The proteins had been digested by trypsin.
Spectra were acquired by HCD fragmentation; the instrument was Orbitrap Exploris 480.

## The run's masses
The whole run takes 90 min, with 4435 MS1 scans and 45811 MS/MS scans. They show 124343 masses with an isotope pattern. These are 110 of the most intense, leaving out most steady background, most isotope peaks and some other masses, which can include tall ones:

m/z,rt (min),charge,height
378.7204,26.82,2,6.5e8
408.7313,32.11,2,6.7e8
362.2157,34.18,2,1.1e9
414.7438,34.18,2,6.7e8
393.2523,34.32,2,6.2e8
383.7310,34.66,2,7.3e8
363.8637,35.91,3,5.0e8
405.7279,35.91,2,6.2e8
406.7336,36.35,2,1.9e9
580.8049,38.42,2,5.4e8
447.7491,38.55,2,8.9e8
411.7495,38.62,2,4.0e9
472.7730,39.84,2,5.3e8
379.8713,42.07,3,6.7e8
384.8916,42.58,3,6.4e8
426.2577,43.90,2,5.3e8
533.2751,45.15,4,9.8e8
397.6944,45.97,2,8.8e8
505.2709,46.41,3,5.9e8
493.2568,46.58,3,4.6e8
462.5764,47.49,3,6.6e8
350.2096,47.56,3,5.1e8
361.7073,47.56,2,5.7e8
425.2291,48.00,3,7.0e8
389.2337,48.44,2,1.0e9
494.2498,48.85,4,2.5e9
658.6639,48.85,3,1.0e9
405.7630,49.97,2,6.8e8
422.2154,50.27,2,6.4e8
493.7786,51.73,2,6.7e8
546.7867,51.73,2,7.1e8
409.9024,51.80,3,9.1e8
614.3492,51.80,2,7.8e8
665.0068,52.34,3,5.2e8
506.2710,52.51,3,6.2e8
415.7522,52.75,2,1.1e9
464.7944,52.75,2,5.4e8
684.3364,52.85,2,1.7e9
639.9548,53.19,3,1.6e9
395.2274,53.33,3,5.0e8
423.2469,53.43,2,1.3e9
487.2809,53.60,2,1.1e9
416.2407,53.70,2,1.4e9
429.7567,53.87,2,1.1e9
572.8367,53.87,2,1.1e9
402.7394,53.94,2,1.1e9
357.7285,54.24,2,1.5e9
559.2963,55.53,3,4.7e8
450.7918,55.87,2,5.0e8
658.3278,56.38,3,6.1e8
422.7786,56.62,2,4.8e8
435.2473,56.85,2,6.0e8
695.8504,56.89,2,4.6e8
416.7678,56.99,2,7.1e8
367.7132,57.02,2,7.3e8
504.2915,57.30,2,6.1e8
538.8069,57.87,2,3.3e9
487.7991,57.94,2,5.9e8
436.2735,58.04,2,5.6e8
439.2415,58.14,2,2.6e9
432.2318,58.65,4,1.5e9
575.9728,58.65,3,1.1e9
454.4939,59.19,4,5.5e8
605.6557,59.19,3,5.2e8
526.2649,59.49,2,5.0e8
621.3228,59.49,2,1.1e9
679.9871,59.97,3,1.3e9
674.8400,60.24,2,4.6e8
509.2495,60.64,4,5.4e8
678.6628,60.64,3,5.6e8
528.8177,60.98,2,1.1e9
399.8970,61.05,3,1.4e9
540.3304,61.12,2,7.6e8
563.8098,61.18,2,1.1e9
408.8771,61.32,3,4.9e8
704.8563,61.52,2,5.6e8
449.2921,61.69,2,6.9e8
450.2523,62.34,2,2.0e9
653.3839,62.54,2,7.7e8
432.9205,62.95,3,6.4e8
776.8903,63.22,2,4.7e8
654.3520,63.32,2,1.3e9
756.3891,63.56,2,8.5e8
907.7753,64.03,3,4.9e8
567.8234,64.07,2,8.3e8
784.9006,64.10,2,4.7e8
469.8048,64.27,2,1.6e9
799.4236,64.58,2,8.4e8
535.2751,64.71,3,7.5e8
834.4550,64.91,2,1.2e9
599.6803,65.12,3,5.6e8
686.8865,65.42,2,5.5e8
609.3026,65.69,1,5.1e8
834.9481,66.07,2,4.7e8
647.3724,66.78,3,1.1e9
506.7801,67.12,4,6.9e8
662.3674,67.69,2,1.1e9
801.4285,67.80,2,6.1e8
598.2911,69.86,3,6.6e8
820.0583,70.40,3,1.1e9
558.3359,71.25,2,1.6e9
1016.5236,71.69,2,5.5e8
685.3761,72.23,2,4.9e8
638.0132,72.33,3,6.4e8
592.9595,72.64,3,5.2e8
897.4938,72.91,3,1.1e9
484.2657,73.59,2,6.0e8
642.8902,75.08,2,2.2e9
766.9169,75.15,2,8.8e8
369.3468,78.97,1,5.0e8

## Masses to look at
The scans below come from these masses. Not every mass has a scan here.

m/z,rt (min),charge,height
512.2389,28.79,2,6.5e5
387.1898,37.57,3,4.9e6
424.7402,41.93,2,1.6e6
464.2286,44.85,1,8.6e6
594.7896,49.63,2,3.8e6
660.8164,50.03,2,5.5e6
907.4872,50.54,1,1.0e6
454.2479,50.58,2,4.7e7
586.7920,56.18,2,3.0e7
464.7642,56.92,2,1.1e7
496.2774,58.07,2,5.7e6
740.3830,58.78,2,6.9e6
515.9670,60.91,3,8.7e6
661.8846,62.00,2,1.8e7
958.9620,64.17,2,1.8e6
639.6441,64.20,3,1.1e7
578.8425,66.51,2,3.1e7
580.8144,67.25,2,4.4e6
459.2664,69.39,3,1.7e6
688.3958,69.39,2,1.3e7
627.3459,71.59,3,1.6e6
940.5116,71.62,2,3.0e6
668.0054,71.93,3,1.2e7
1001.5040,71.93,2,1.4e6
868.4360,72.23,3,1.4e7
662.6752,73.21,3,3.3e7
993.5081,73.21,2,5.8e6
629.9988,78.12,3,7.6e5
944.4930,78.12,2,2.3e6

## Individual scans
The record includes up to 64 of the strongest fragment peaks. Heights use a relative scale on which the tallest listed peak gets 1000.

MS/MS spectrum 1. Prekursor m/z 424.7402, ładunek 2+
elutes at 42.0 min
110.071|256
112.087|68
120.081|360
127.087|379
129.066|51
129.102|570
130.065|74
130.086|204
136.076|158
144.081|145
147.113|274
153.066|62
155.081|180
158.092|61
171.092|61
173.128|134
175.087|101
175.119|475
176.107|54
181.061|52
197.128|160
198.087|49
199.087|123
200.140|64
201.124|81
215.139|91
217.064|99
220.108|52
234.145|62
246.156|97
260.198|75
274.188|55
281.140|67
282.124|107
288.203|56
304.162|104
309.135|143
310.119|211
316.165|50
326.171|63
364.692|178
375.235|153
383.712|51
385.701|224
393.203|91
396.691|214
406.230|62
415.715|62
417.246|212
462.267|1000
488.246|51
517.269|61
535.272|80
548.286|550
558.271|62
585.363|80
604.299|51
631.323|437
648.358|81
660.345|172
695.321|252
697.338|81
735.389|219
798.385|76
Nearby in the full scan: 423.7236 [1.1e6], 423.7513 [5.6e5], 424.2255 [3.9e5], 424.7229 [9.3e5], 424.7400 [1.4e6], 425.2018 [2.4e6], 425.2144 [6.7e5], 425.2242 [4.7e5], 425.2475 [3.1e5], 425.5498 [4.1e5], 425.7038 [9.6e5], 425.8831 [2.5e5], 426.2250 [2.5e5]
Candidates, best first:
1. ISIETASK, probability 95%
Explained peaks: 147.113 is y1, 234.145 is y2, 406.230 is y4, 535.272 is y5, 648.358 is y6, 735.389 is y7, 201.124 is b2, 129.102 is y1-H2O, 130.086 is y1-NH3, 173.128 is a2

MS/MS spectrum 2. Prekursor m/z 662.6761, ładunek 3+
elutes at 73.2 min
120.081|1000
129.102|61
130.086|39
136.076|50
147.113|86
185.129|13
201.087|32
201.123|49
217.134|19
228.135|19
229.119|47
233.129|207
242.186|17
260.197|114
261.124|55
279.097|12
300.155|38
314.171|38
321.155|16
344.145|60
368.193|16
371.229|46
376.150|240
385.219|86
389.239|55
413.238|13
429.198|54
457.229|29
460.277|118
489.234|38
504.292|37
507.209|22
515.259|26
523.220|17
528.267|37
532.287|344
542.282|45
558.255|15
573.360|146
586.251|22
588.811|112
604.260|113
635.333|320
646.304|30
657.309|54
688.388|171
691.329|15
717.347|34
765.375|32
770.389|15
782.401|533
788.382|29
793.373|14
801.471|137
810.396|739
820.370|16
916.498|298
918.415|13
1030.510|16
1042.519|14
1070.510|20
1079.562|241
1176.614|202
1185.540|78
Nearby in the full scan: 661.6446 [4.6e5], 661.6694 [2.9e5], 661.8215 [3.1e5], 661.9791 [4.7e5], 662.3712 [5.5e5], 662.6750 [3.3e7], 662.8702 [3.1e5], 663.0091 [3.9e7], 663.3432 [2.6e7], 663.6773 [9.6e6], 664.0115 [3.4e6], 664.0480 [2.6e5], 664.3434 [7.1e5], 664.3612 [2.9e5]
Candidates, best first:
1. RVEFMFPYDLDLAELK, probability 99%
Explained peaks: 147.113 is y1, 260.197 is y2, 389.239 is y3, 460.277 is y4, 573.360 is y5, 688.388 is y6, 801.471 is y7, 916.498 is y8, 1079.562 is y9, 1176.614 is y10, 588.811 is y10++, 385.219 is b3, 532.287 is b4, 810.396 is b6, 1070.510 is b8, 1185.540 is b9, 129.102 is y1-H2O, 130.086 is y1-NH3, 242.186 is y2-H2O, 371.229 is y3-H2O, 120.081 is b2-NH3++, 368.193 is b3-NH3, 515.259 is b4-NH3, 646.304 is b5-NH3, 793.373 is b6-NH3, 504.292 is a4, 782.401 is a6, 1042.519 is a8, 185.129 is int LA, 201.087 is int AE, 201.123 is int VE-CO, 229.119 is int VE, 233.129 is int PY-CO, 261.124 is int PY, 279.097 is int YD, 300.155 is int DLA, 314.171 is int LAE, 344.145 is int DLD, 376.150 is int PYD, 413.238 is int LDLA, 429.198 is int DLAE, 457.229 is int DLDL, 489.234 is int PYDL, 507.209 is int YDLD, 523.220 is int FPYD, 604.260 is int PYDLD, 717.347 is int PYDLDL, 136.076 is imm. Y

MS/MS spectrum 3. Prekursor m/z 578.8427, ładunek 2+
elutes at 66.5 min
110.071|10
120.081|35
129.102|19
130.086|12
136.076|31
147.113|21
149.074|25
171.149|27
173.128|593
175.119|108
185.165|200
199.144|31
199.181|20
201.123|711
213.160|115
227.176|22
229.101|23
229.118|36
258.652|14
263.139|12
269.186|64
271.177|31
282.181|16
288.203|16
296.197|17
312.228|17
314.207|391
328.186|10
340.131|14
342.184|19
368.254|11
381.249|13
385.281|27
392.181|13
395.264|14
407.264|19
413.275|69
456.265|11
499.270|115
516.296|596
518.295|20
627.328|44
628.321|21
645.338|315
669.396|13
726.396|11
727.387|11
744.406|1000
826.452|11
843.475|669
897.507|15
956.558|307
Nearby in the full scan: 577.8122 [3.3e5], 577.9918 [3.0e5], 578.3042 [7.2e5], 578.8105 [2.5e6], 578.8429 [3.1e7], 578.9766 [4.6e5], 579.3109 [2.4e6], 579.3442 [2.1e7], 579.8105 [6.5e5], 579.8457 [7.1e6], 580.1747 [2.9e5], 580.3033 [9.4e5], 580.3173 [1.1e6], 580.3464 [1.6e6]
Candidates, best first:
1. SLLVVEPMLR, probability 99%
Explained peaks: 175.119 is y1, 288.203 is y2, 516.296 is y4, 645.338 is y5, 744.406 is y6, 843.475 is y7, 956.558 is y8, 201.123 is b2, 314.207 is b3, 413.275 is b4, 271.177 is y2-NH3, 499.270 is y4-NH3, 627.328 is y5-H2O, 726.396 is y6-H2O, 727.387 is y6-NH3, 826.452 is y7-NH3, 296.197 is b3-H2O, 395.264 is b4-H2O, 173.128 is a2, 385.281 is a4, 171.149 is int VV-CO, 185.165 is int LV-CO, 199.144 is int VV, 199.181 is int LL-CO, 213.160 is int LV, 227.176 is int LL, 229.101 is int PM, 229.118 is int VE, 312.228 is int LVV, 328.186 is int VVE, 342.184 is int PML

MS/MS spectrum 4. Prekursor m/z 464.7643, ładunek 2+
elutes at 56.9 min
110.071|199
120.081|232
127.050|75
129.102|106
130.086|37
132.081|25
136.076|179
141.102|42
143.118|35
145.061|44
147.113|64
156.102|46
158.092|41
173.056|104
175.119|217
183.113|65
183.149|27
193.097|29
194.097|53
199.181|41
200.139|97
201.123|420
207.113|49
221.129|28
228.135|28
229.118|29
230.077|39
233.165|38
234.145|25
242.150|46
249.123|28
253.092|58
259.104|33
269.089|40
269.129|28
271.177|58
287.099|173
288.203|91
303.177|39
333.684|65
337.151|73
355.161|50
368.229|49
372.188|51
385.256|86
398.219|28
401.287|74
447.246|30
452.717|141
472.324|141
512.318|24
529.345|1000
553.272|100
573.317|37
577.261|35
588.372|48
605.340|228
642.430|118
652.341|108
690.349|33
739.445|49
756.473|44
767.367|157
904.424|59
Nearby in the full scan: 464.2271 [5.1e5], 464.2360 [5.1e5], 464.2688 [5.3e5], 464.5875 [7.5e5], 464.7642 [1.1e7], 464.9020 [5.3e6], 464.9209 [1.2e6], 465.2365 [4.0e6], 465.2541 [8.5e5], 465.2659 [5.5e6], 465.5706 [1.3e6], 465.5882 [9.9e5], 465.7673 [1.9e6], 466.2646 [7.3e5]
Candidates, best first:
1. GDNIGALLR, probability 99%
Explained peaks: 175.119 is y1, 288.203 is y2, 401.287 is y3, 472.324 is y4, 529.345 is y5, 642.430 is y6, 756.473 is y7, 173.056 is b2, 287.099 is b3, 158.092 is y1-NH3, 271.177 is y2-NH3, 512.318 is y5-NH3, 739.445 is y7-NH3, 269.089 is b3-H2O, 145.061 is a2, 259.104 is a3, 242.150 is int IGA

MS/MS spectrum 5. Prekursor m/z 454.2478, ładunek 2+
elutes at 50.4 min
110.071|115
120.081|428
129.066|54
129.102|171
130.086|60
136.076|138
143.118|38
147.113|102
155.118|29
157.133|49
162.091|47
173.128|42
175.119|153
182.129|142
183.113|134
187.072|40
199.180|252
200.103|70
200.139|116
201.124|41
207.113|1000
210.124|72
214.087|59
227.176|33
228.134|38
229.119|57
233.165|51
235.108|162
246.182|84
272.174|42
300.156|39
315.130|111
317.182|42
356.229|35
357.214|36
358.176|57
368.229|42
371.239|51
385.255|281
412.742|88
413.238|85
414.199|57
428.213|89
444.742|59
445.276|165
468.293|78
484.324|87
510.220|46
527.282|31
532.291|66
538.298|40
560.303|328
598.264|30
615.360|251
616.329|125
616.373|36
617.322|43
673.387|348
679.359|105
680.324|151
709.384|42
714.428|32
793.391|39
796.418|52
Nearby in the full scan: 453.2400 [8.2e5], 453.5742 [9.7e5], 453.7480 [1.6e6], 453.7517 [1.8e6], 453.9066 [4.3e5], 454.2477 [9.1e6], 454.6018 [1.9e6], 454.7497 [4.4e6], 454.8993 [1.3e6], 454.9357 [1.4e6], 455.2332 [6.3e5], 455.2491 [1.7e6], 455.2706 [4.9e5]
Candidates, best first:
1. SFIDAQVK, probability 99%
Explained peaks: 147.113 is y1, 246.182 is y2, 445.276 is y4, 560.303 is y5, 673.387 is y6, 235.108 is b2, 129.102 is y1-H2O, 130.086 is y1-NH3, 356.229 is y3-H2O, 357.214 is y3-NH3, 207.113 is a2, 300.156 is int IDA, 315.130 is int DAQ, 414.199 is int DAQV, 428.213 is int IDAQ, 120.081 is imm. F

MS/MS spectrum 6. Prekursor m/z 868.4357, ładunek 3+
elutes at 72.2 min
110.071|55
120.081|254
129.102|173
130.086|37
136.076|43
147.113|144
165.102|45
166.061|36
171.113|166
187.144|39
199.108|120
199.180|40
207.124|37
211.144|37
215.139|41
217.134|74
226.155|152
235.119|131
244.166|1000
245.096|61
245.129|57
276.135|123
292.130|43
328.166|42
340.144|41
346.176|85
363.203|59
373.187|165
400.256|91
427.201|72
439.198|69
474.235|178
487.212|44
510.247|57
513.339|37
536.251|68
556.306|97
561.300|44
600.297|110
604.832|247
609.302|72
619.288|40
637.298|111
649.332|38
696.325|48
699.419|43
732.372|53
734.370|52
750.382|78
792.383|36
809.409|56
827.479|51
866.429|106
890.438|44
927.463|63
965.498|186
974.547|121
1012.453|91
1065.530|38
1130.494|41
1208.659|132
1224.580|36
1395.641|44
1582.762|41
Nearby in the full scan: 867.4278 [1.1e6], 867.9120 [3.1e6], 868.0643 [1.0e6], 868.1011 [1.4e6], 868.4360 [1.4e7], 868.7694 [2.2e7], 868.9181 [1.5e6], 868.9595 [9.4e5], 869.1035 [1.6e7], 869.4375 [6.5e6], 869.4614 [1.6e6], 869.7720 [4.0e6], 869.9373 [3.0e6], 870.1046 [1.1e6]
Candidates, best first:
1. TPFQYLGTIDGSDPHFQWLGVPK, probability 99%
Explained peaks: 147.113 is y1, 244.166 is y2, 400.256 is y4, 513.339 is y5, 699.419 is y6, 827.479 is y7, 974.547 is y8, 556.306 is y9++, 1208.659 is y10, 604.832 is y10++, 734.370 is y13++, 1582.762 is y14, 927.463 is y17++, 1065.530 is y19++, 199.108 is b2, 346.176 is b3, 474.235 is b4, 637.298 is b5, 750.382 is b6, 1395.641 is b13, 129.102 is y1-H2O, 130.086 is y1-NH3, 226.155 is y2-H2O, 328.166 is b3-H2O, 619.288 is b5-H2O, 732.372 is b6-H2O, 890.438 is b8-H2O, 171.113 is a2, 609.302 is a5, 187.144 is int TI-CO, 207.124 is int PH-CO, 215.139 is int TI, 217.134 is int PF-CO, 235.119 is int PH, 245.129 is int PF, 276.135 is int FQ, 292.130 is int QY, 373.187 is int PFQ, 439.198 is int FQY, 510.247 is int PHFQ, 536.251 is int PFQY, 649.332 is int PFQYL, 696.325 is int PHFQW, 809.409 is int PHFQWL, 110.071 is imm. H, 120.081 is imm. F, 136.076 is imm. Y

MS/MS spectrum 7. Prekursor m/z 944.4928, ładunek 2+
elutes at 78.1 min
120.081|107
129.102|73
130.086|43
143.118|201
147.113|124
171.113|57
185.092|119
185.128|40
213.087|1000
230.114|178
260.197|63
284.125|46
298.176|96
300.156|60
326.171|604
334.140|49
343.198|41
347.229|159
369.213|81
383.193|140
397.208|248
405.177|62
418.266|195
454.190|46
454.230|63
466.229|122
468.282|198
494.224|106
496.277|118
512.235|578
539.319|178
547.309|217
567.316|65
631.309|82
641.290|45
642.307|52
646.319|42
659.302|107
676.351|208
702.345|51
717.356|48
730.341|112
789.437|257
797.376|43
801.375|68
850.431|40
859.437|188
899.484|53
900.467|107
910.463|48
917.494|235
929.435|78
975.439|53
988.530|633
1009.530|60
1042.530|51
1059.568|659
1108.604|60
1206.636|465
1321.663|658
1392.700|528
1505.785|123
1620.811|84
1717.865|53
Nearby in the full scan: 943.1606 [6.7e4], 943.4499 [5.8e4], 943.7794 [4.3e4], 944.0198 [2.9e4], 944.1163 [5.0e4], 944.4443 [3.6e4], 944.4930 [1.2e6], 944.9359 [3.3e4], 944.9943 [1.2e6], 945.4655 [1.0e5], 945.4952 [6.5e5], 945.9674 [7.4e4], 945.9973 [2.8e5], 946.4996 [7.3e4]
Candidates, best first:
1. GLPDLADFAAQLEEASLK, probability 99%
Explained peaks: 147.113 is y1, 260.197 is y2, 347.229 is y3, 418.266 is y4, 547.309 is y5, 676.351 is y6, 789.437 is y7, 917.494 is y8, 988.530 is y9, 1059.568 is y10, 1206.636 is y11, 1321.663 is y12, 1392.700 is y13, 1505.785 is y14, 1620.811 is y15, 1717.865 is y16, 859.437 is y16++, 171.113 is b2, 383.193 is b4, 496.277 is b5, 567.316 is b6, 129.102 is y1-H2O, 130.086 is y1-NH3, 899.484 is y8-H2O, 900.467 is y8-NH3, 850.431 is y16-H2O++, 143.118 is a2, 468.282 is a5, 539.319 is a6, 185.092 is int PD-CO, 185.128 is int LA, 213.087 is int PD, 300.156 is int DLA, 326.171 is int LPD, 334.140 is int ADF, 397.208 is int PDLA, 405.177 is int ADFA, 512.235 is int PDLAD, 659.302 is int PDLADF, 120.081 is imm. F

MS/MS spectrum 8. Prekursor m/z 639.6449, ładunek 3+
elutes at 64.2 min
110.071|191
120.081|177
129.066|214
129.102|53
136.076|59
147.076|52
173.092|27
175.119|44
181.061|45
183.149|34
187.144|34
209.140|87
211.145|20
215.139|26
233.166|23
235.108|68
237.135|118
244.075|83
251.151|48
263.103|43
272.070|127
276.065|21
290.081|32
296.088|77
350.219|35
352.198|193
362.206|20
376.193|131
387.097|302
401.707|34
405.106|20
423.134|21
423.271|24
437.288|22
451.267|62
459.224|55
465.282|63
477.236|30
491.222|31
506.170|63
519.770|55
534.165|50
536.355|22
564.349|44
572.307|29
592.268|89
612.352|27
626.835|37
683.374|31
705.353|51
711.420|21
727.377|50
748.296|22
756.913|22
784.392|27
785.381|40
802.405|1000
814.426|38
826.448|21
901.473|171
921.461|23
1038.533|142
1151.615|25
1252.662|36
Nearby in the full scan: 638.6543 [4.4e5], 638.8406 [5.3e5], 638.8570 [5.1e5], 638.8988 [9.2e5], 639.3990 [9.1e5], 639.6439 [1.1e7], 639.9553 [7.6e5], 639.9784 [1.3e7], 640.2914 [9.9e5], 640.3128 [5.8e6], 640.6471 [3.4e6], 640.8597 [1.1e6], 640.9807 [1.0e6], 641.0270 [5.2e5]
Candidates, best first:
1. EC[Carbamidomethyl]DFITIHVPLTDSNR, probability 99%
Explained peaks: 175.119 is y1, 376.193 is y3, 491.222 is y4, 592.268 is y5, 705.353 is y6, 802.405 is y7, 401.707 is y7++, 901.473 is y8, 1038.533 is y9, 519.770 is y9++, 1151.615 is y10, 1252.662 is y11, 626.835 is y11++, 683.374 is y12++, 756.913 is y13++, 814.426 is y14++, 290.081 is b2, 405.106 is b3, 784.392 is y7-H2O, 785.381 is y7-NH3, 272.070 is b2-H2O, 387.097 is b3-H2O, 534.165 is b4-H2O, 748.296 is b6-H2O, 183.149 is int PL-CO, 187.144 is int IT-CO, 209.140 is int HV-CO, 211.145 is int PL, 215.139 is int IT, 235.108 is int DF-CO, 237.135 is int HV, 251.151 is int IH, 263.103 is int DF, 276.065 is int C[Carbamidomethyl]D, 350.219 is int IHV, 352.198 is int TIH, 362.206 is int FIT, 423.134 is int C[Carbamidomethyl]DF, 451.267 is int TIHV, 465.282 is int ITIH, 477.236 is int DFIT, 110.071 is imm. H, 120.081 is imm. F

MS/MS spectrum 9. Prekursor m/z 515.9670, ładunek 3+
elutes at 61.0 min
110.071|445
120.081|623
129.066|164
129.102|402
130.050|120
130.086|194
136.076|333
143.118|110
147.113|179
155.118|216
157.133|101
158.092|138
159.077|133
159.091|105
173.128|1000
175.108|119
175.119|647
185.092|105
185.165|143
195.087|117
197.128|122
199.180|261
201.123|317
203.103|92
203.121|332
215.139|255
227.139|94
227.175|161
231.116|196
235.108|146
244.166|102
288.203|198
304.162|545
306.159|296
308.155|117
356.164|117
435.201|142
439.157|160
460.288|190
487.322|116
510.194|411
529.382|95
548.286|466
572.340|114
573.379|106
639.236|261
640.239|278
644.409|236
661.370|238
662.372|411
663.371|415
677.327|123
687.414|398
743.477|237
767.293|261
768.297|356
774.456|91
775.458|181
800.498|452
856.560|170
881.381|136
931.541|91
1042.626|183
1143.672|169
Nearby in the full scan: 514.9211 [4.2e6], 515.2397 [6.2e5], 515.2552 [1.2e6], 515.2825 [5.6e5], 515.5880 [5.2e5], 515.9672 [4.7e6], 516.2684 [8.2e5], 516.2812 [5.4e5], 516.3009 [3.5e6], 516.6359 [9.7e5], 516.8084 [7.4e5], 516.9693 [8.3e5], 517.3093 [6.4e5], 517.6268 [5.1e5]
Candidates, best first:
1. SITTTGELVDIIKR, probability 99%
Explained peaks: 175.119 is y1, 529.382 is y4, 644.409 is y5, 743.477 is y6, 856.560 is y7, 1042.626 is y9, 1143.672 is y10, 572.340 is y10++, 201.123 is b2, 158.092 is y1-NH3, 173.128 is a2

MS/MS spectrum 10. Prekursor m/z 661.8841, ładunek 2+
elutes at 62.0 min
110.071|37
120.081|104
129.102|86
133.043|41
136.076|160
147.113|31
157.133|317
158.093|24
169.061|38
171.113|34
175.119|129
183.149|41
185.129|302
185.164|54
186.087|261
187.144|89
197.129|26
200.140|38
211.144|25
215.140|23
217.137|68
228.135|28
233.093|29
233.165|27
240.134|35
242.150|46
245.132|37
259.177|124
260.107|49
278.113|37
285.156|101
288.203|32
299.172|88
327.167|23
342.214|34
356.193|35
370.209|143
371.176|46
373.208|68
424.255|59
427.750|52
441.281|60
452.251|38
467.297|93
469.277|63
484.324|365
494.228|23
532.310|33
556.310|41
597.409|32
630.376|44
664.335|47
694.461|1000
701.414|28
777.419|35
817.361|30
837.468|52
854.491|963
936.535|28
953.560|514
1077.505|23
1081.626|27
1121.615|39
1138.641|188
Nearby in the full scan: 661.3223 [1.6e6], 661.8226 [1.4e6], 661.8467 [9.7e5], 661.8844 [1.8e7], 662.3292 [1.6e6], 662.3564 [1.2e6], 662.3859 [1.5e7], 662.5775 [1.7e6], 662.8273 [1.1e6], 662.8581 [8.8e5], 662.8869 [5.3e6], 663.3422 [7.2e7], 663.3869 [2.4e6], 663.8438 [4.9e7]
Candidates, best first:
1. ALGQVC[Carbamidomethyl]PIPVIR, probability 99%
Explained peaks: 175.119 is y1, 288.203 is y2, 484.324 is y4, 597.409 is y5, 694.461 is y6, 854.491 is y7, 427.750 is y7++, 953.560 is y8, 1081.626 is y9, 1138.641 is y10, 185.129 is b2, 242.150 is b3, 370.209 is b4, 469.277 is b5, 158.093 is y1-NH3, 467.297 is y4-NH3, 837.468 is y7-NH3, 936.535 is y8-NH3, 1121.615 is y10-NH3, 452.251 is b5-NH3, 157.133 is a2, 342.214 is a4, 441.281 is a5, 171.113 is int LG, 183.149 is int PI-CO, 186.087 is int GQ, 197.129 is int PV, 200.140 is int QV-CO, 211.144 is int PI, 228.135 is int QV, 260.107 is int VC[Carbamidomethyl], 285.156 is int GQV, 299.172 is int LGQ, 371.176 is int C[Carbamidomethyl]PI, 133.043 is imm. C(cam)

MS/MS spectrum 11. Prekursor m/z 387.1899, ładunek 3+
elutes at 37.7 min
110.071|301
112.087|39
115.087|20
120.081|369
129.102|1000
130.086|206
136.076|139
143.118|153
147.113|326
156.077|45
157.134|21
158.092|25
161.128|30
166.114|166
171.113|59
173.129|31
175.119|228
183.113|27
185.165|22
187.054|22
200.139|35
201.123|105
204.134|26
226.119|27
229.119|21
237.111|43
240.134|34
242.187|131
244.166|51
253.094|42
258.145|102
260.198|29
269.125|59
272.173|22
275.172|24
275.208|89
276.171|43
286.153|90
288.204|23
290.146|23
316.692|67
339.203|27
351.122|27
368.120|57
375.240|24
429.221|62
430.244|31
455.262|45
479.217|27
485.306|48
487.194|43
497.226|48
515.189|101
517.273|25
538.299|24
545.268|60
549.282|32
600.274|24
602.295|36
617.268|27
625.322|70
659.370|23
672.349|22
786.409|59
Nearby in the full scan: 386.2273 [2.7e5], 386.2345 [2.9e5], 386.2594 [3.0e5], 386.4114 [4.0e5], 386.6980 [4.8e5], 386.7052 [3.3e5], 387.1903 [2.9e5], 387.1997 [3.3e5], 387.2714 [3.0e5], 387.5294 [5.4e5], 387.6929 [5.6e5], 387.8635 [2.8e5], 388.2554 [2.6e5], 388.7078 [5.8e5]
Candidates, best first: unassigned

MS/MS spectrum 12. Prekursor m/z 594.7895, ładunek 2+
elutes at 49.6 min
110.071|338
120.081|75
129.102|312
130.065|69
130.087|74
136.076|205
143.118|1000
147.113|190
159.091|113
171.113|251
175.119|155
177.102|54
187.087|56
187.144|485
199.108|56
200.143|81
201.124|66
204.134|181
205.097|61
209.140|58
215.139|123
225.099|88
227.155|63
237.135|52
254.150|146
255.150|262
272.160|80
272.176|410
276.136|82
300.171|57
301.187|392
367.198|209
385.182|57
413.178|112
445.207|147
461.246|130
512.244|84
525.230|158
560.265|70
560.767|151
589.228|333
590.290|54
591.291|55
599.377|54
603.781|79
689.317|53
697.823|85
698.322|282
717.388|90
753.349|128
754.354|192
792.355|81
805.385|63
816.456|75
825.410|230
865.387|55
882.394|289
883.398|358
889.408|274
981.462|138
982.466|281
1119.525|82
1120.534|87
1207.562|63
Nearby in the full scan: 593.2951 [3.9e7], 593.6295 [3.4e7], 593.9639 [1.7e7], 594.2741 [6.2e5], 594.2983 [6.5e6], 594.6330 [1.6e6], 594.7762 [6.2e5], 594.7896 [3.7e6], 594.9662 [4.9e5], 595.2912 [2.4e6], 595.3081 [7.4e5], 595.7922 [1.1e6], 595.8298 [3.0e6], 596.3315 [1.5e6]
Candidates, best first:
1. WLPTM[Oxidation]QDPGK, probability 99%
Explained peaks: 147.113 is y1, 204.134 is y2, 301.187 is y3, 792.355 is y7, 889.408 is y8, 445.207 is y8++, 300.171 is b2, 129.102 is y1-H2O, 130.087 is y1-NH3, 825.410 is y8-CH4SO, 272.176 is a2, 159.091 is imm. W
Probably mixed in: GITISTSHVEYETANR, 3+, precursor 593.30. Ions: 171.113 is b2, 175.119 is y1, 272.160 is b3, 461.246 is y4, 590.290 is y5, 753.349 is y6, 882.394 is y7, 981.462 is y8

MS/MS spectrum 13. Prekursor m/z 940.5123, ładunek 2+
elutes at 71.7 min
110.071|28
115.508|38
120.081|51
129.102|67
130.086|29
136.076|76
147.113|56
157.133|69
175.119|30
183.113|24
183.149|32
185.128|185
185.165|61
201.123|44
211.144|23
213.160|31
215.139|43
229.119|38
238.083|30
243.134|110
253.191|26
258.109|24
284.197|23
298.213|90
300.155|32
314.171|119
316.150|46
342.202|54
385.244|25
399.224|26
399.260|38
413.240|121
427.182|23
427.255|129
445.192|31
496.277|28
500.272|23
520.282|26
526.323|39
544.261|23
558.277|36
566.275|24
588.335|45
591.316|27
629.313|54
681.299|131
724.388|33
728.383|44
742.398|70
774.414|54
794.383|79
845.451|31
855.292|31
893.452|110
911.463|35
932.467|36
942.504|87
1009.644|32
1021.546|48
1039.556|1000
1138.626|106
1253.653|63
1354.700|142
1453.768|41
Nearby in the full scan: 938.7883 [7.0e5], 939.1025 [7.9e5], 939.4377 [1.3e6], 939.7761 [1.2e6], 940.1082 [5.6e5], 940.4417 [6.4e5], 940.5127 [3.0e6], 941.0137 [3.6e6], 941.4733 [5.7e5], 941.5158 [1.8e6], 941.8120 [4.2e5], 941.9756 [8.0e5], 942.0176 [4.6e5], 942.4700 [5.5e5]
Candidates, best first:
1. IALEVTDVPPAWNDIVK, probability 99%
Explained peaks: 147.113 is y1, 588.335 is y5, 774.414 is y6, 845.451 is y7, 942.504 is y8, 1039.556 is y9, 520.282 is y9++, 1138.626 is y10, 1253.653 is y11, 1354.700 is y12, 1453.768 is y13, 185.128 is b2, 298.213 is b3, 427.255 is b4, 526.323 is b5, 742.398 is b7, 129.102 is y1-H2O, 130.086 is y1-NH3, 1021.546 is y9-H2O, 724.388 is b7-H2O, 157.133 is a2, 399.260 is a4, 183.113 is int VT-H2O, 185.165 is int IV-CO, 201.123 is int VT, 213.160 is int IV, 215.139 is int LE-CO, 229.119 is int EV, 243.134 is int LE, 314.171 is int ALE, 316.150 is int VTD, 342.202 is int LEV, 413.240 is int ALEV, 445.192 is int EVTD, 566.275 is int PPAWN, 681.299 is int PPAWND

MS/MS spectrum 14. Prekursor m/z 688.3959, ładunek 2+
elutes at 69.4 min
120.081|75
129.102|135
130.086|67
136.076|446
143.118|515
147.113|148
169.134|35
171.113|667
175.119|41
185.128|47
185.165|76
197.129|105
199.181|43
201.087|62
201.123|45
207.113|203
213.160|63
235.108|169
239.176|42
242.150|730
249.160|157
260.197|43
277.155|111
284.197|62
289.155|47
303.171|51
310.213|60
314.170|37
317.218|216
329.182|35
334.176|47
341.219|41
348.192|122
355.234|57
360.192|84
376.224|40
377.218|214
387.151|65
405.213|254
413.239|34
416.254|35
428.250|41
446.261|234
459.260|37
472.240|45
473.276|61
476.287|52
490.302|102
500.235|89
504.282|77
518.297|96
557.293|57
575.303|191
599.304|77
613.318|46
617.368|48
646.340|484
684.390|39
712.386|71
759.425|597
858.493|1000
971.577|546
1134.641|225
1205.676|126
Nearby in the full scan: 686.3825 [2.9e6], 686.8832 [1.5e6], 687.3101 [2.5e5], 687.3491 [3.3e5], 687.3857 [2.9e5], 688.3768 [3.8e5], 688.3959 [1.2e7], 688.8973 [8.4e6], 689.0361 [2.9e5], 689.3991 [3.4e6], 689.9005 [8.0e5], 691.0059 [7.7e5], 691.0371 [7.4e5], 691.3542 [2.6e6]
Candidates, best first:
1. GLAYIVLAEEGIK, probability 99%
Explained peaks: 147.113 is y1, 260.197 is y2, 317.218 is y3, 446.261 is y4, 575.303 is y5, 646.340 is y6, 759.425 is y7, 858.493 is y8, 971.577 is y9, 1134.641 is y10, 1205.676 is y11, 171.113 is b2, 242.150 is b3, 405.213 is b4, 518.297 is b5, 617.368 is b6, 129.102 is y1-H2O, 130.086 is y1-NH3, 428.250 is y4-H2O, 557.293 is y5-H2O, 143.118 is a2, 377.218 is a4, 490.302 is a5, 185.128 is int LA, 185.165 is int IV-CO, 201.087 is int AE, 207.113 is int AY-CO, 213.160 is int IV, 235.108 is int AY, 249.160 is int YI-CO, 277.155 is int YI, 284.197 is int VLA, 314.170 is int LAE, 348.192 is int LAY, 376.224 is int YIV, 387.151 is int AEEG, 413.239 is int VLAE, 136.076 is imm. Y

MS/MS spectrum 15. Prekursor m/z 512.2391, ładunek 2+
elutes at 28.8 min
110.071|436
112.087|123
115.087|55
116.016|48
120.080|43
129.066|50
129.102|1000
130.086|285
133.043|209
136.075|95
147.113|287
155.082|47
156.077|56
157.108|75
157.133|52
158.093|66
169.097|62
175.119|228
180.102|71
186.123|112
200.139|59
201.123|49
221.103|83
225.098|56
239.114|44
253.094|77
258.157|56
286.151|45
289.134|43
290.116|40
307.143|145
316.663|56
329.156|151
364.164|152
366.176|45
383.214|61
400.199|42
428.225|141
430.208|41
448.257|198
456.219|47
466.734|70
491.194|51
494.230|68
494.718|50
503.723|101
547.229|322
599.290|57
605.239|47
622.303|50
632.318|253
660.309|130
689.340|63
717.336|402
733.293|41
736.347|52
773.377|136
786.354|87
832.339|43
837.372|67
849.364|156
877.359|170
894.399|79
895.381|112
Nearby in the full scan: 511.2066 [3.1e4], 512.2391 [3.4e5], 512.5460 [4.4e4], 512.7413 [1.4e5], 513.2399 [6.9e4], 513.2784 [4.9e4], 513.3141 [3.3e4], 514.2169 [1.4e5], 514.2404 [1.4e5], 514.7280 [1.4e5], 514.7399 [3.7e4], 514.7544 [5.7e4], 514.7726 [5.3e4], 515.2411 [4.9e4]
Candidates, best first:
1. RETC[Carbamidomethyl]IGC[Carbamidomethyl]K, probability 99%
Explained peaks: 147.113 is y1, 307.143 is y2, 364.164 is y3, 286.151 is b2, 547.229 is b4, 660.309 is b5, 717.336 is b6, 877.359 is b7, 129.102 is y1-H2O, 130.086 is y1-NH3, 289.134 is y2-H2O, 290.116 is y2-NH3, 849.364 is y7-H2O, 258.157 is a2, 632.318 is a5, 689.340 is a6, 503.723 is prec-NH3++, 112.087 is imm. R-NH3, 133.043 is imm. C(cam)

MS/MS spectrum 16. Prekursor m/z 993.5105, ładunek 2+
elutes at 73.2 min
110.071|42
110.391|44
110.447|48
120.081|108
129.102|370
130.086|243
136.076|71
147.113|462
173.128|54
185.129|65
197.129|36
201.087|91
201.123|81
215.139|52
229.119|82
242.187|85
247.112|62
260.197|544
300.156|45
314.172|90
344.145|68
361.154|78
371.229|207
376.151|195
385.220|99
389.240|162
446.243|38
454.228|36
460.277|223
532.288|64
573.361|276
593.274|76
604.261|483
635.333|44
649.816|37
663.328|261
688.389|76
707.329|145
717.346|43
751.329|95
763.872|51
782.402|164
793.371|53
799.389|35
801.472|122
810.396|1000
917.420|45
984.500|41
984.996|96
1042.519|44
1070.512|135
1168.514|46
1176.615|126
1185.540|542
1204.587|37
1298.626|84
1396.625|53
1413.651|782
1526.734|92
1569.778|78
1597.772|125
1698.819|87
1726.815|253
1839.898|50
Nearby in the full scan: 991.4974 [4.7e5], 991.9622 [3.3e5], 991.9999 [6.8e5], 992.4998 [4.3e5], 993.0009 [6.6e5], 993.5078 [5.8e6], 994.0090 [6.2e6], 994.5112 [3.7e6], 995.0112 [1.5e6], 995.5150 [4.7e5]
The same neutral mass as scan 2, at another charge and at about the same time. Shared peaks include scan 2's y1, y2, y3, y4, y5, y6, y7 and y10.
Candidates, best first:
1. RVEFMFPYDLDLAELK, probability 99%
Explained peaks: 147.113 is y1, 260.197 is y2, 389.240 is y3, 460.277 is y4, 573.361 is y5, 688.389 is y6, 801.472 is y7, 1176.615 is y10, 385.220 is b3, 532.288 is b4, 663.328 is b5, 810.396 is b6, 1070.512 is b8, 1185.540 is b9, 593.274 is b9++, 1298.626 is b10, 649.816 is b10++, 1413.651 is b11, 707.329 is b11++, 1526.734 is b12, 763.872 is b12++, 1597.772 is b13, 799.389 is b13++, 1726.815 is b14, 1839.898 is b15, 129.102 is y1-H2O, 130.086 is y1-NH3, 242.187 is y2-H2O, 371.229 is y3-H2O, 793.371 is b6-NH3, 1168.514 is b9-NH3, 1396.625 is b11-NH3, 635.333 is a5, 782.402 is a6, 1042.519 is a8, 1569.778 is a13, 1698.819 is a14, 984.500 is prec-H2O++, 984.996 is prec-NH3++, 185.129 is int LA, 201.087 is int AE, 201.123 is int VE-CO, 229.119 is int VE, 300.156 is int DLA, 314.172 is int LAE, 344.145 is int DLD, 376.151 is int PYD, 604.261 is int PYDLD, 717.346 is int PYDLDL, 120.081 is imm. F, 136.076 is imm. Y

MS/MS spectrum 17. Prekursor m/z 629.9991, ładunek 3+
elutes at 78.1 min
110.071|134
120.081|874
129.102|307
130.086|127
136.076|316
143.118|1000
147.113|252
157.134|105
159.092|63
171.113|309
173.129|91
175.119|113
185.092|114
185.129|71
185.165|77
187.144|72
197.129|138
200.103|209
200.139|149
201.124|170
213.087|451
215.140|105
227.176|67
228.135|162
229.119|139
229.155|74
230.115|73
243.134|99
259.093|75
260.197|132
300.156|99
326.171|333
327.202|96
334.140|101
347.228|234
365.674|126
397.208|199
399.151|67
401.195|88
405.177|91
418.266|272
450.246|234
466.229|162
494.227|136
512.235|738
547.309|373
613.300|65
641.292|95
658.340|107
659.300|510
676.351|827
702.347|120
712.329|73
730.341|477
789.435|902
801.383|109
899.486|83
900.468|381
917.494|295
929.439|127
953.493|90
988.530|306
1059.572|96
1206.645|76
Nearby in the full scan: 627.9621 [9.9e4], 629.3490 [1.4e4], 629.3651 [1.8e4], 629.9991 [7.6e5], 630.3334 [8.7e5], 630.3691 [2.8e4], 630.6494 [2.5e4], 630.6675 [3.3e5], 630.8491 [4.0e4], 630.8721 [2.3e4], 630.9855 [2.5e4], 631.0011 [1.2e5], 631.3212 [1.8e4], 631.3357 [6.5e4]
Same neutral mass as scan 7, in a different charge state and at about the same time. The peaks in common include that scan's y4, y5, y6, y7, y8, y9, y10 and y11.
Candidates, best first:
1. GLPDLADFAAQLEEASLK, probability 90%
Explained peaks: 147.113 is y1, 260.197 is y2, 347.228 is y3, 418.266 is y4, 547.309 is y5, 676.351 is y6, 789.435 is y7, 917.494 is y8, 988.530 is y9, 1059.572 is y10, 1206.645 is y11, 171.113 is b2, 129.102 is y1-H2O, 130.086 is y1-NH3, 201.124 is y4-NH3++, 658.340 is y6-H2O, 899.486 is y8-H2O, 900.468 is y8-NH3, 450.246 is y8-H2O++, 143.118 is a2, 157.134 is int LA-CO, 185.092 is int PD-CO, 185.129 is int LA, 200.103 is int AQ, 213.087 is int PD, 215.140 is int LE-CO, 229.119 is int DL, 243.134 is int LE, 259.093 is int EE, 300.156 is int DLA, 326.171 is int LPD, 334.140 is int ADF, 397.208 is int PDLA, 405.177 is int ADFA, 512.235 is int PDLAD, 659.300 is int PDLADF, 120.081 is imm. F

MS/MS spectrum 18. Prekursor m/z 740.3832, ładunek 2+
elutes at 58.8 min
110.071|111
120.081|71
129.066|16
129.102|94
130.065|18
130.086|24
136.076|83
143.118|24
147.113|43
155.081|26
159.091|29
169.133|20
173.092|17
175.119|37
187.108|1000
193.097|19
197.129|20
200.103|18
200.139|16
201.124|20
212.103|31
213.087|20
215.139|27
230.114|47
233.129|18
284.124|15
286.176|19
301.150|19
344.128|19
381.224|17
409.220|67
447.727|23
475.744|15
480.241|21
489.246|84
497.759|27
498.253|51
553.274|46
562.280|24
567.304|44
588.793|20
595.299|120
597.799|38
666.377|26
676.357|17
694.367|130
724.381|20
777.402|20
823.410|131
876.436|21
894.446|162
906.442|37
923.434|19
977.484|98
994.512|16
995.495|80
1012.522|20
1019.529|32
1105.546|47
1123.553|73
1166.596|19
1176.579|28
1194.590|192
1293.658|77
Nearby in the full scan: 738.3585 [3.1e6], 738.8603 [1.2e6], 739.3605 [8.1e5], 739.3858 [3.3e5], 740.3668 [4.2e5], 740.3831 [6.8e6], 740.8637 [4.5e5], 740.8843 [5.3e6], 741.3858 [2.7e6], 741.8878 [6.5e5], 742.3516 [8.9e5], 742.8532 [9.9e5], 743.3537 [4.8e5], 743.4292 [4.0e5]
Candidates, best first:
1. GTIHWVEATQAVPA, probability 99%
Explained peaks: 187.108 is y2, 286.176 is y3, 409.220 is b4, 595.299 is b5, 694.367 is b6, 823.410 is b7, 894.446 is b8, 447.727 is b8++, 995.495 is b9, 498.253 is b9++, 1123.553 is b10, 562.280 is b10++, 1194.590 is b11, 597.799 is b11++, 1293.658 is b12, 676.357 is b6-H2O, 876.436 is b8-H2O, 977.484 is b9-H2O, 489.246 is b9-H2O++, 1105.546 is b10-H2O, 553.274 is b10-H2O++, 1176.579 is b11-H2O, 588.793 is b11-H2O++, 381.224 is a4, 567.304 is a5, 666.377 is a6, 1166.596 is a11, 155.081 is int AT-H2O, 169.133 is int VP-CO, 173.092 is int AT, 197.129 is int VP, 200.103 is int QA, 212.103 is int TQ-H2O, 215.139 is int TI, 230.114 is int TQ, 301.150 is int ATQ, 110.071 is imm. H, 159.091 is imm. W

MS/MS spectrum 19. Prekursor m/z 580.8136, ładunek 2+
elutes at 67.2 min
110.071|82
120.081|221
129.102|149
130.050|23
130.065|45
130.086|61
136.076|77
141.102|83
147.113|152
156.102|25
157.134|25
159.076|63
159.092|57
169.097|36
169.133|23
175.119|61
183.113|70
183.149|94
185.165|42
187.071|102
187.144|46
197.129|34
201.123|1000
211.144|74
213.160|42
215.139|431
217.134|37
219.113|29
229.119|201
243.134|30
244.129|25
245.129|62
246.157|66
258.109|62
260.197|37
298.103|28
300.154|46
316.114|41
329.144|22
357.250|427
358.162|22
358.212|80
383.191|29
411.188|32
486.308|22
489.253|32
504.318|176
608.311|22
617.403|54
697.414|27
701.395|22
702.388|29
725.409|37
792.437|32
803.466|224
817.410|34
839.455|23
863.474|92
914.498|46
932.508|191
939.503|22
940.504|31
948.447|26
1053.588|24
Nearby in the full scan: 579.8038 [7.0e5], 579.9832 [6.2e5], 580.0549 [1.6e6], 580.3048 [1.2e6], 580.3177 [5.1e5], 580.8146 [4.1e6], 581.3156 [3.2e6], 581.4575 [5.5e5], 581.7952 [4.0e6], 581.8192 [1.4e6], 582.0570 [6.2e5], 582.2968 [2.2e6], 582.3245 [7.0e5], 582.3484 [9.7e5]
Candidates, best first:
1. DLEGEIFPIK, probability 99%
Explained peaks: 147.113 is y1, 260.197 is y2, 357.250 is y3, 504.318 is y4, 617.403 is y5, 803.466 is y7, 932.508 is y8, 229.119 is b2, 358.162 is b3, 129.102 is y1-H2O, 130.086 is y1-NH3, 486.308 is y4-H2O, 914.498 is y8-H2O, 201.123 is a2, 159.076 is int EG-CO, 183.149 is int PI-CO, 187.071 is int EG, 211.144 is int PI, 215.139 is int LE-CO, 217.134 is int FP-CO, 243.134 is int LE, 245.129 is int FP, 298.103 is int EGE-H2O, 300.154 is int LEG, 316.114 is int EGE, 358.212 is int IFP, 120.081 is imm. F

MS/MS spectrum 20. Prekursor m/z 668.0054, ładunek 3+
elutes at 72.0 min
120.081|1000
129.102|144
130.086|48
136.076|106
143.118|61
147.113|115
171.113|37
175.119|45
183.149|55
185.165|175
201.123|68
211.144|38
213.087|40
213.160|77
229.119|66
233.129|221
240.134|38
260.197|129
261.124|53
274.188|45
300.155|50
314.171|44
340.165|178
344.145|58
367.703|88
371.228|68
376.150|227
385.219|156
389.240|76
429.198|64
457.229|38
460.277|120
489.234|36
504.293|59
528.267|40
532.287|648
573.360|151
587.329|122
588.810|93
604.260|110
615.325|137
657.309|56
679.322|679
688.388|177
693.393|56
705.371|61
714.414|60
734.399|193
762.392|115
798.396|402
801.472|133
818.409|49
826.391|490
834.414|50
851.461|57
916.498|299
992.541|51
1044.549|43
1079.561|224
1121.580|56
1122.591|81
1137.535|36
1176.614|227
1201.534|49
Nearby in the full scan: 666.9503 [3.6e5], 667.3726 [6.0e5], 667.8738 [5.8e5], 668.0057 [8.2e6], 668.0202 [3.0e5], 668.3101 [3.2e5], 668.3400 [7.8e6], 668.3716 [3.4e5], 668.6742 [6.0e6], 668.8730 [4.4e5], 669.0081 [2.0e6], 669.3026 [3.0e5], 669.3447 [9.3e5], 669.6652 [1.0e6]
Relative to scan 2, the neutral mass is about 15.99 Da heavier. Shared peaks include scan 2's y4, y5, y6, y7, y8, y9, y10 and y10++. Moved by the same mass: scan 2's b6 to 826.391, b9 to 1201.534.
Candidates, best first:
1. RVEFM[Oxidation]FPYDLDLAELK, probability 99%
Explained peaks: 147.113 is y1, 260.197 is y2, 389.240 is y3, 460.277 is y4, 573.360 is y5, 688.388 is y6, 801.472 is y7, 916.498 is y8, 1079.561 is y9, 1176.614 is y10, 588.810 is y10++, 385.219 is b3, 532.287 is b4, 679.322 is b5, 340.165 is b5++, 826.391 is b6, 1201.534 is b9, 129.102 is y1-H2O, 130.086 is y1-NH3, 371.228 is y3-H2O, 120.081 is b2-NH3++, 615.325 is b5-CH4SO, 762.392 is b6-CH4SO, 1137.535 is b9-CH4SO, 504.293 is a4, 798.396 is a6, 201.123 is int VE-CO, 229.119 is int VE, 233.129 is int PY-CO, 261.124 is int PY, 300.155 is int DLA, 314.171 is int LAE, 344.145 is int DLD, 376.150 is int PYD, 429.198 is int DLAE, 489.234 is int PYDL, 604.260 is int PYDLD, 136.076 is imm. Y
Probably mixed in: VLEDALAQFLSK, 2+, precursor 667.37. Ions: 213.160 is b2, 457.229 is b4, 528.267 is b5, 693.393 is y6, 992.541 is y9, 1121.580 is y10

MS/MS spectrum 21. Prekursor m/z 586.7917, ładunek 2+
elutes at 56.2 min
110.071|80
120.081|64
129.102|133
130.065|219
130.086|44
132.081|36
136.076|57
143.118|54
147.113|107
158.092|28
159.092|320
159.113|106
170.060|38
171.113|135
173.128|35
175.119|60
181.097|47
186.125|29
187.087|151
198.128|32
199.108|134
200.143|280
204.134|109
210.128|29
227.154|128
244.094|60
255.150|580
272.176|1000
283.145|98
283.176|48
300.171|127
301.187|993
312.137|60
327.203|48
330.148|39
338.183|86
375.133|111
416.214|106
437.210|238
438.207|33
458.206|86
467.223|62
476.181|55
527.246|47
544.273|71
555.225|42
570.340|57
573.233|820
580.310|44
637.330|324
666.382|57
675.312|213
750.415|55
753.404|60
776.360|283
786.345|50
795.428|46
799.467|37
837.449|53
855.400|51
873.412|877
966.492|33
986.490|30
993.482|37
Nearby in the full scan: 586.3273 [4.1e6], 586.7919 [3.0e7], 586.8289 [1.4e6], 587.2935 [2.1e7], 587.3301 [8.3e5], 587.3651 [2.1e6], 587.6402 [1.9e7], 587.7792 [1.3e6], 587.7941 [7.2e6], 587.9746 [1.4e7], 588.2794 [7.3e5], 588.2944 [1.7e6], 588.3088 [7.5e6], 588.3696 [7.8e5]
Against scan 12, the neutral mass is about 16.00 Da lighter. The peaks in common include scan 12's b2, y1, y2 and y3. Moved by the same mass, divided by the ion's charge: that scan's y7 to 776.360, y8 to 873.412, y8++ to 437.210.
Candidates, best first:
1. WLPTMQDPGK, probability 99%
Explained peaks: 147.113 is y1, 204.134 is y2, 301.187 is y3, 416.214 is y4, 544.273 is y5, 675.312 is y6, 776.360 is y7, 873.412 is y8, 437.210 is y8++, 986.490 is y9, 300.171 is b2, 129.102 is y1-H2O, 130.086 is y1-NH3, 186.125 is y2-H2O, 283.176 is y3-H2O, 527.246 is y5-NH3, 855.400 is y8-H2O, 272.176 is a2, 244.094 is int QD, 312.137 is int PTM-H2O, 330.148 is int PTM, 375.133 is int MQD, 458.206 is int PTMQ, 476.181 is int TMQD, 573.233 is int PTMQD, 159.092 is imm. W
Probably mixed in: TPKPELEESLGIEYR, 3+, precursor 587.64. Ions: 175.119 is y1, 199.108 is b2, 327.203 is b3, 338.183 is y2, 467.223 is y3, 580.310 is y4, 637.330 is y5, 666.382 is b6, 750.415 is y6, 795.428 is b7, 837.449 is y7, 966.492 is y8

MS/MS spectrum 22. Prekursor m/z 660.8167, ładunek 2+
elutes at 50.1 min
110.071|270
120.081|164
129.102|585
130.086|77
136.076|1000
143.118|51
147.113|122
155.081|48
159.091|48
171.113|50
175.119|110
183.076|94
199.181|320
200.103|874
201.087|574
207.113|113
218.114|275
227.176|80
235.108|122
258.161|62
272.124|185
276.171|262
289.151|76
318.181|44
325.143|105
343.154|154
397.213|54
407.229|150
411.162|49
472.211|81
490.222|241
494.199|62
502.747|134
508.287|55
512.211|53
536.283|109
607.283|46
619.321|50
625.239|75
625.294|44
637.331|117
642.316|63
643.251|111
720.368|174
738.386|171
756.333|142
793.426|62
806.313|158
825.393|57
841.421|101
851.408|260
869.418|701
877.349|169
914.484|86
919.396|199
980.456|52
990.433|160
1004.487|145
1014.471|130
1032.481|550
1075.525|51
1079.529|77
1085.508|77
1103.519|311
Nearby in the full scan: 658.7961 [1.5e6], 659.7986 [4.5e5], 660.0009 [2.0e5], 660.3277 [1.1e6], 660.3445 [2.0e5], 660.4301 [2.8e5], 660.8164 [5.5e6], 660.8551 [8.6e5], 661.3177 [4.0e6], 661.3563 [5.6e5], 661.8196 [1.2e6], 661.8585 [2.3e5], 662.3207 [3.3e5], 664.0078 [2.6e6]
Candidates, best first:
1. IIGDHTTMYAQA, probability 99%
Explained peaks: 218.114 is y2, 289.151 is y3, 227.176 is b2, 536.283 is b5, 637.331 is b6, 869.418 is b8, 1032.481 is b9, 1103.519 is b10, 200.103 is y2-H2O, 201.087 is y2-NH3, 272.124 is y3-NH3, 619.321 is b6-H2O, 720.368 is b7-H2O, 851.408 is b8-H2O, 1014.471 is b9-H2O, 1085.508 is b10-H2O, 607.283 is b11-H2O++, 199.181 is a2, 508.287 is a5, 841.421 is a8, 1004.487 is a9, 1075.525 is a10, 143.118 is int IG-CO, 171.113 is int IG, 207.113 is int YA-CO, 235.108 is int YA, 411.162 is int GDHT, 110.071 is imm. H, 136.076 is imm. Y

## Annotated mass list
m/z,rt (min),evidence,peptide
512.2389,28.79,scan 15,RETC[Carbamidomethyl]IGC[Carbamidomethyl]K
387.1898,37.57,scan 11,unknown
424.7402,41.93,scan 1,ISIETASK
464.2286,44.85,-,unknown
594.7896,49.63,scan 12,WLPTM[Oxidation]QDPGK
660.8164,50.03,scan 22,IIGDHTTMYAQA
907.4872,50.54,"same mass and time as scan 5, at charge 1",SFIDAQVK
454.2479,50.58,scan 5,SFIDAQVK
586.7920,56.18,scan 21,WLPTMQDPGK
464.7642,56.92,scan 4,GDNIGALLR
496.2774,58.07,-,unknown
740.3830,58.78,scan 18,GTIHWVEATQAVPA
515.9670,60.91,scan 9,SITTTGELVDIIKR
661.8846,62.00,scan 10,ALGQVC[Carbamidomethyl]PIPVIR
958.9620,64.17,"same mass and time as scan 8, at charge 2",EC[Carbamidomethyl]DFITIHVPLTDSNR
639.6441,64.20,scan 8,EC[Carbamidomethyl]DFITIHVPLTDSNR
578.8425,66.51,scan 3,SLLVVEPMLR
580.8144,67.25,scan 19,DLEGEIFPIK
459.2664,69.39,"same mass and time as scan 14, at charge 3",GLAYIVLAEEGIK
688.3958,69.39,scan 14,GLAYIVLAEEGIK
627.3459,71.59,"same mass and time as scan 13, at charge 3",IALEVTDVPPAWNDIVK
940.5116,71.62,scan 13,IALEVTDVPPAWNDIVK
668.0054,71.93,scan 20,RVEFM[Oxidation]FPYDLDLAELK
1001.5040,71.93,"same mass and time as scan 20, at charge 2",RVEFM[Oxidation]FPYDLDLAELK
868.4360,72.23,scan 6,TPFQYLGTIDGSDPHFQWLGVPK
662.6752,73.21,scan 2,RVEFMFPYDLDLAELK
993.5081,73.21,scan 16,RVEFMFPYDLDLAELK
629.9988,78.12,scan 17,GLPDLADFAAQLEEASLK
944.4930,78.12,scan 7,GLPDLADFAAQLEEASLK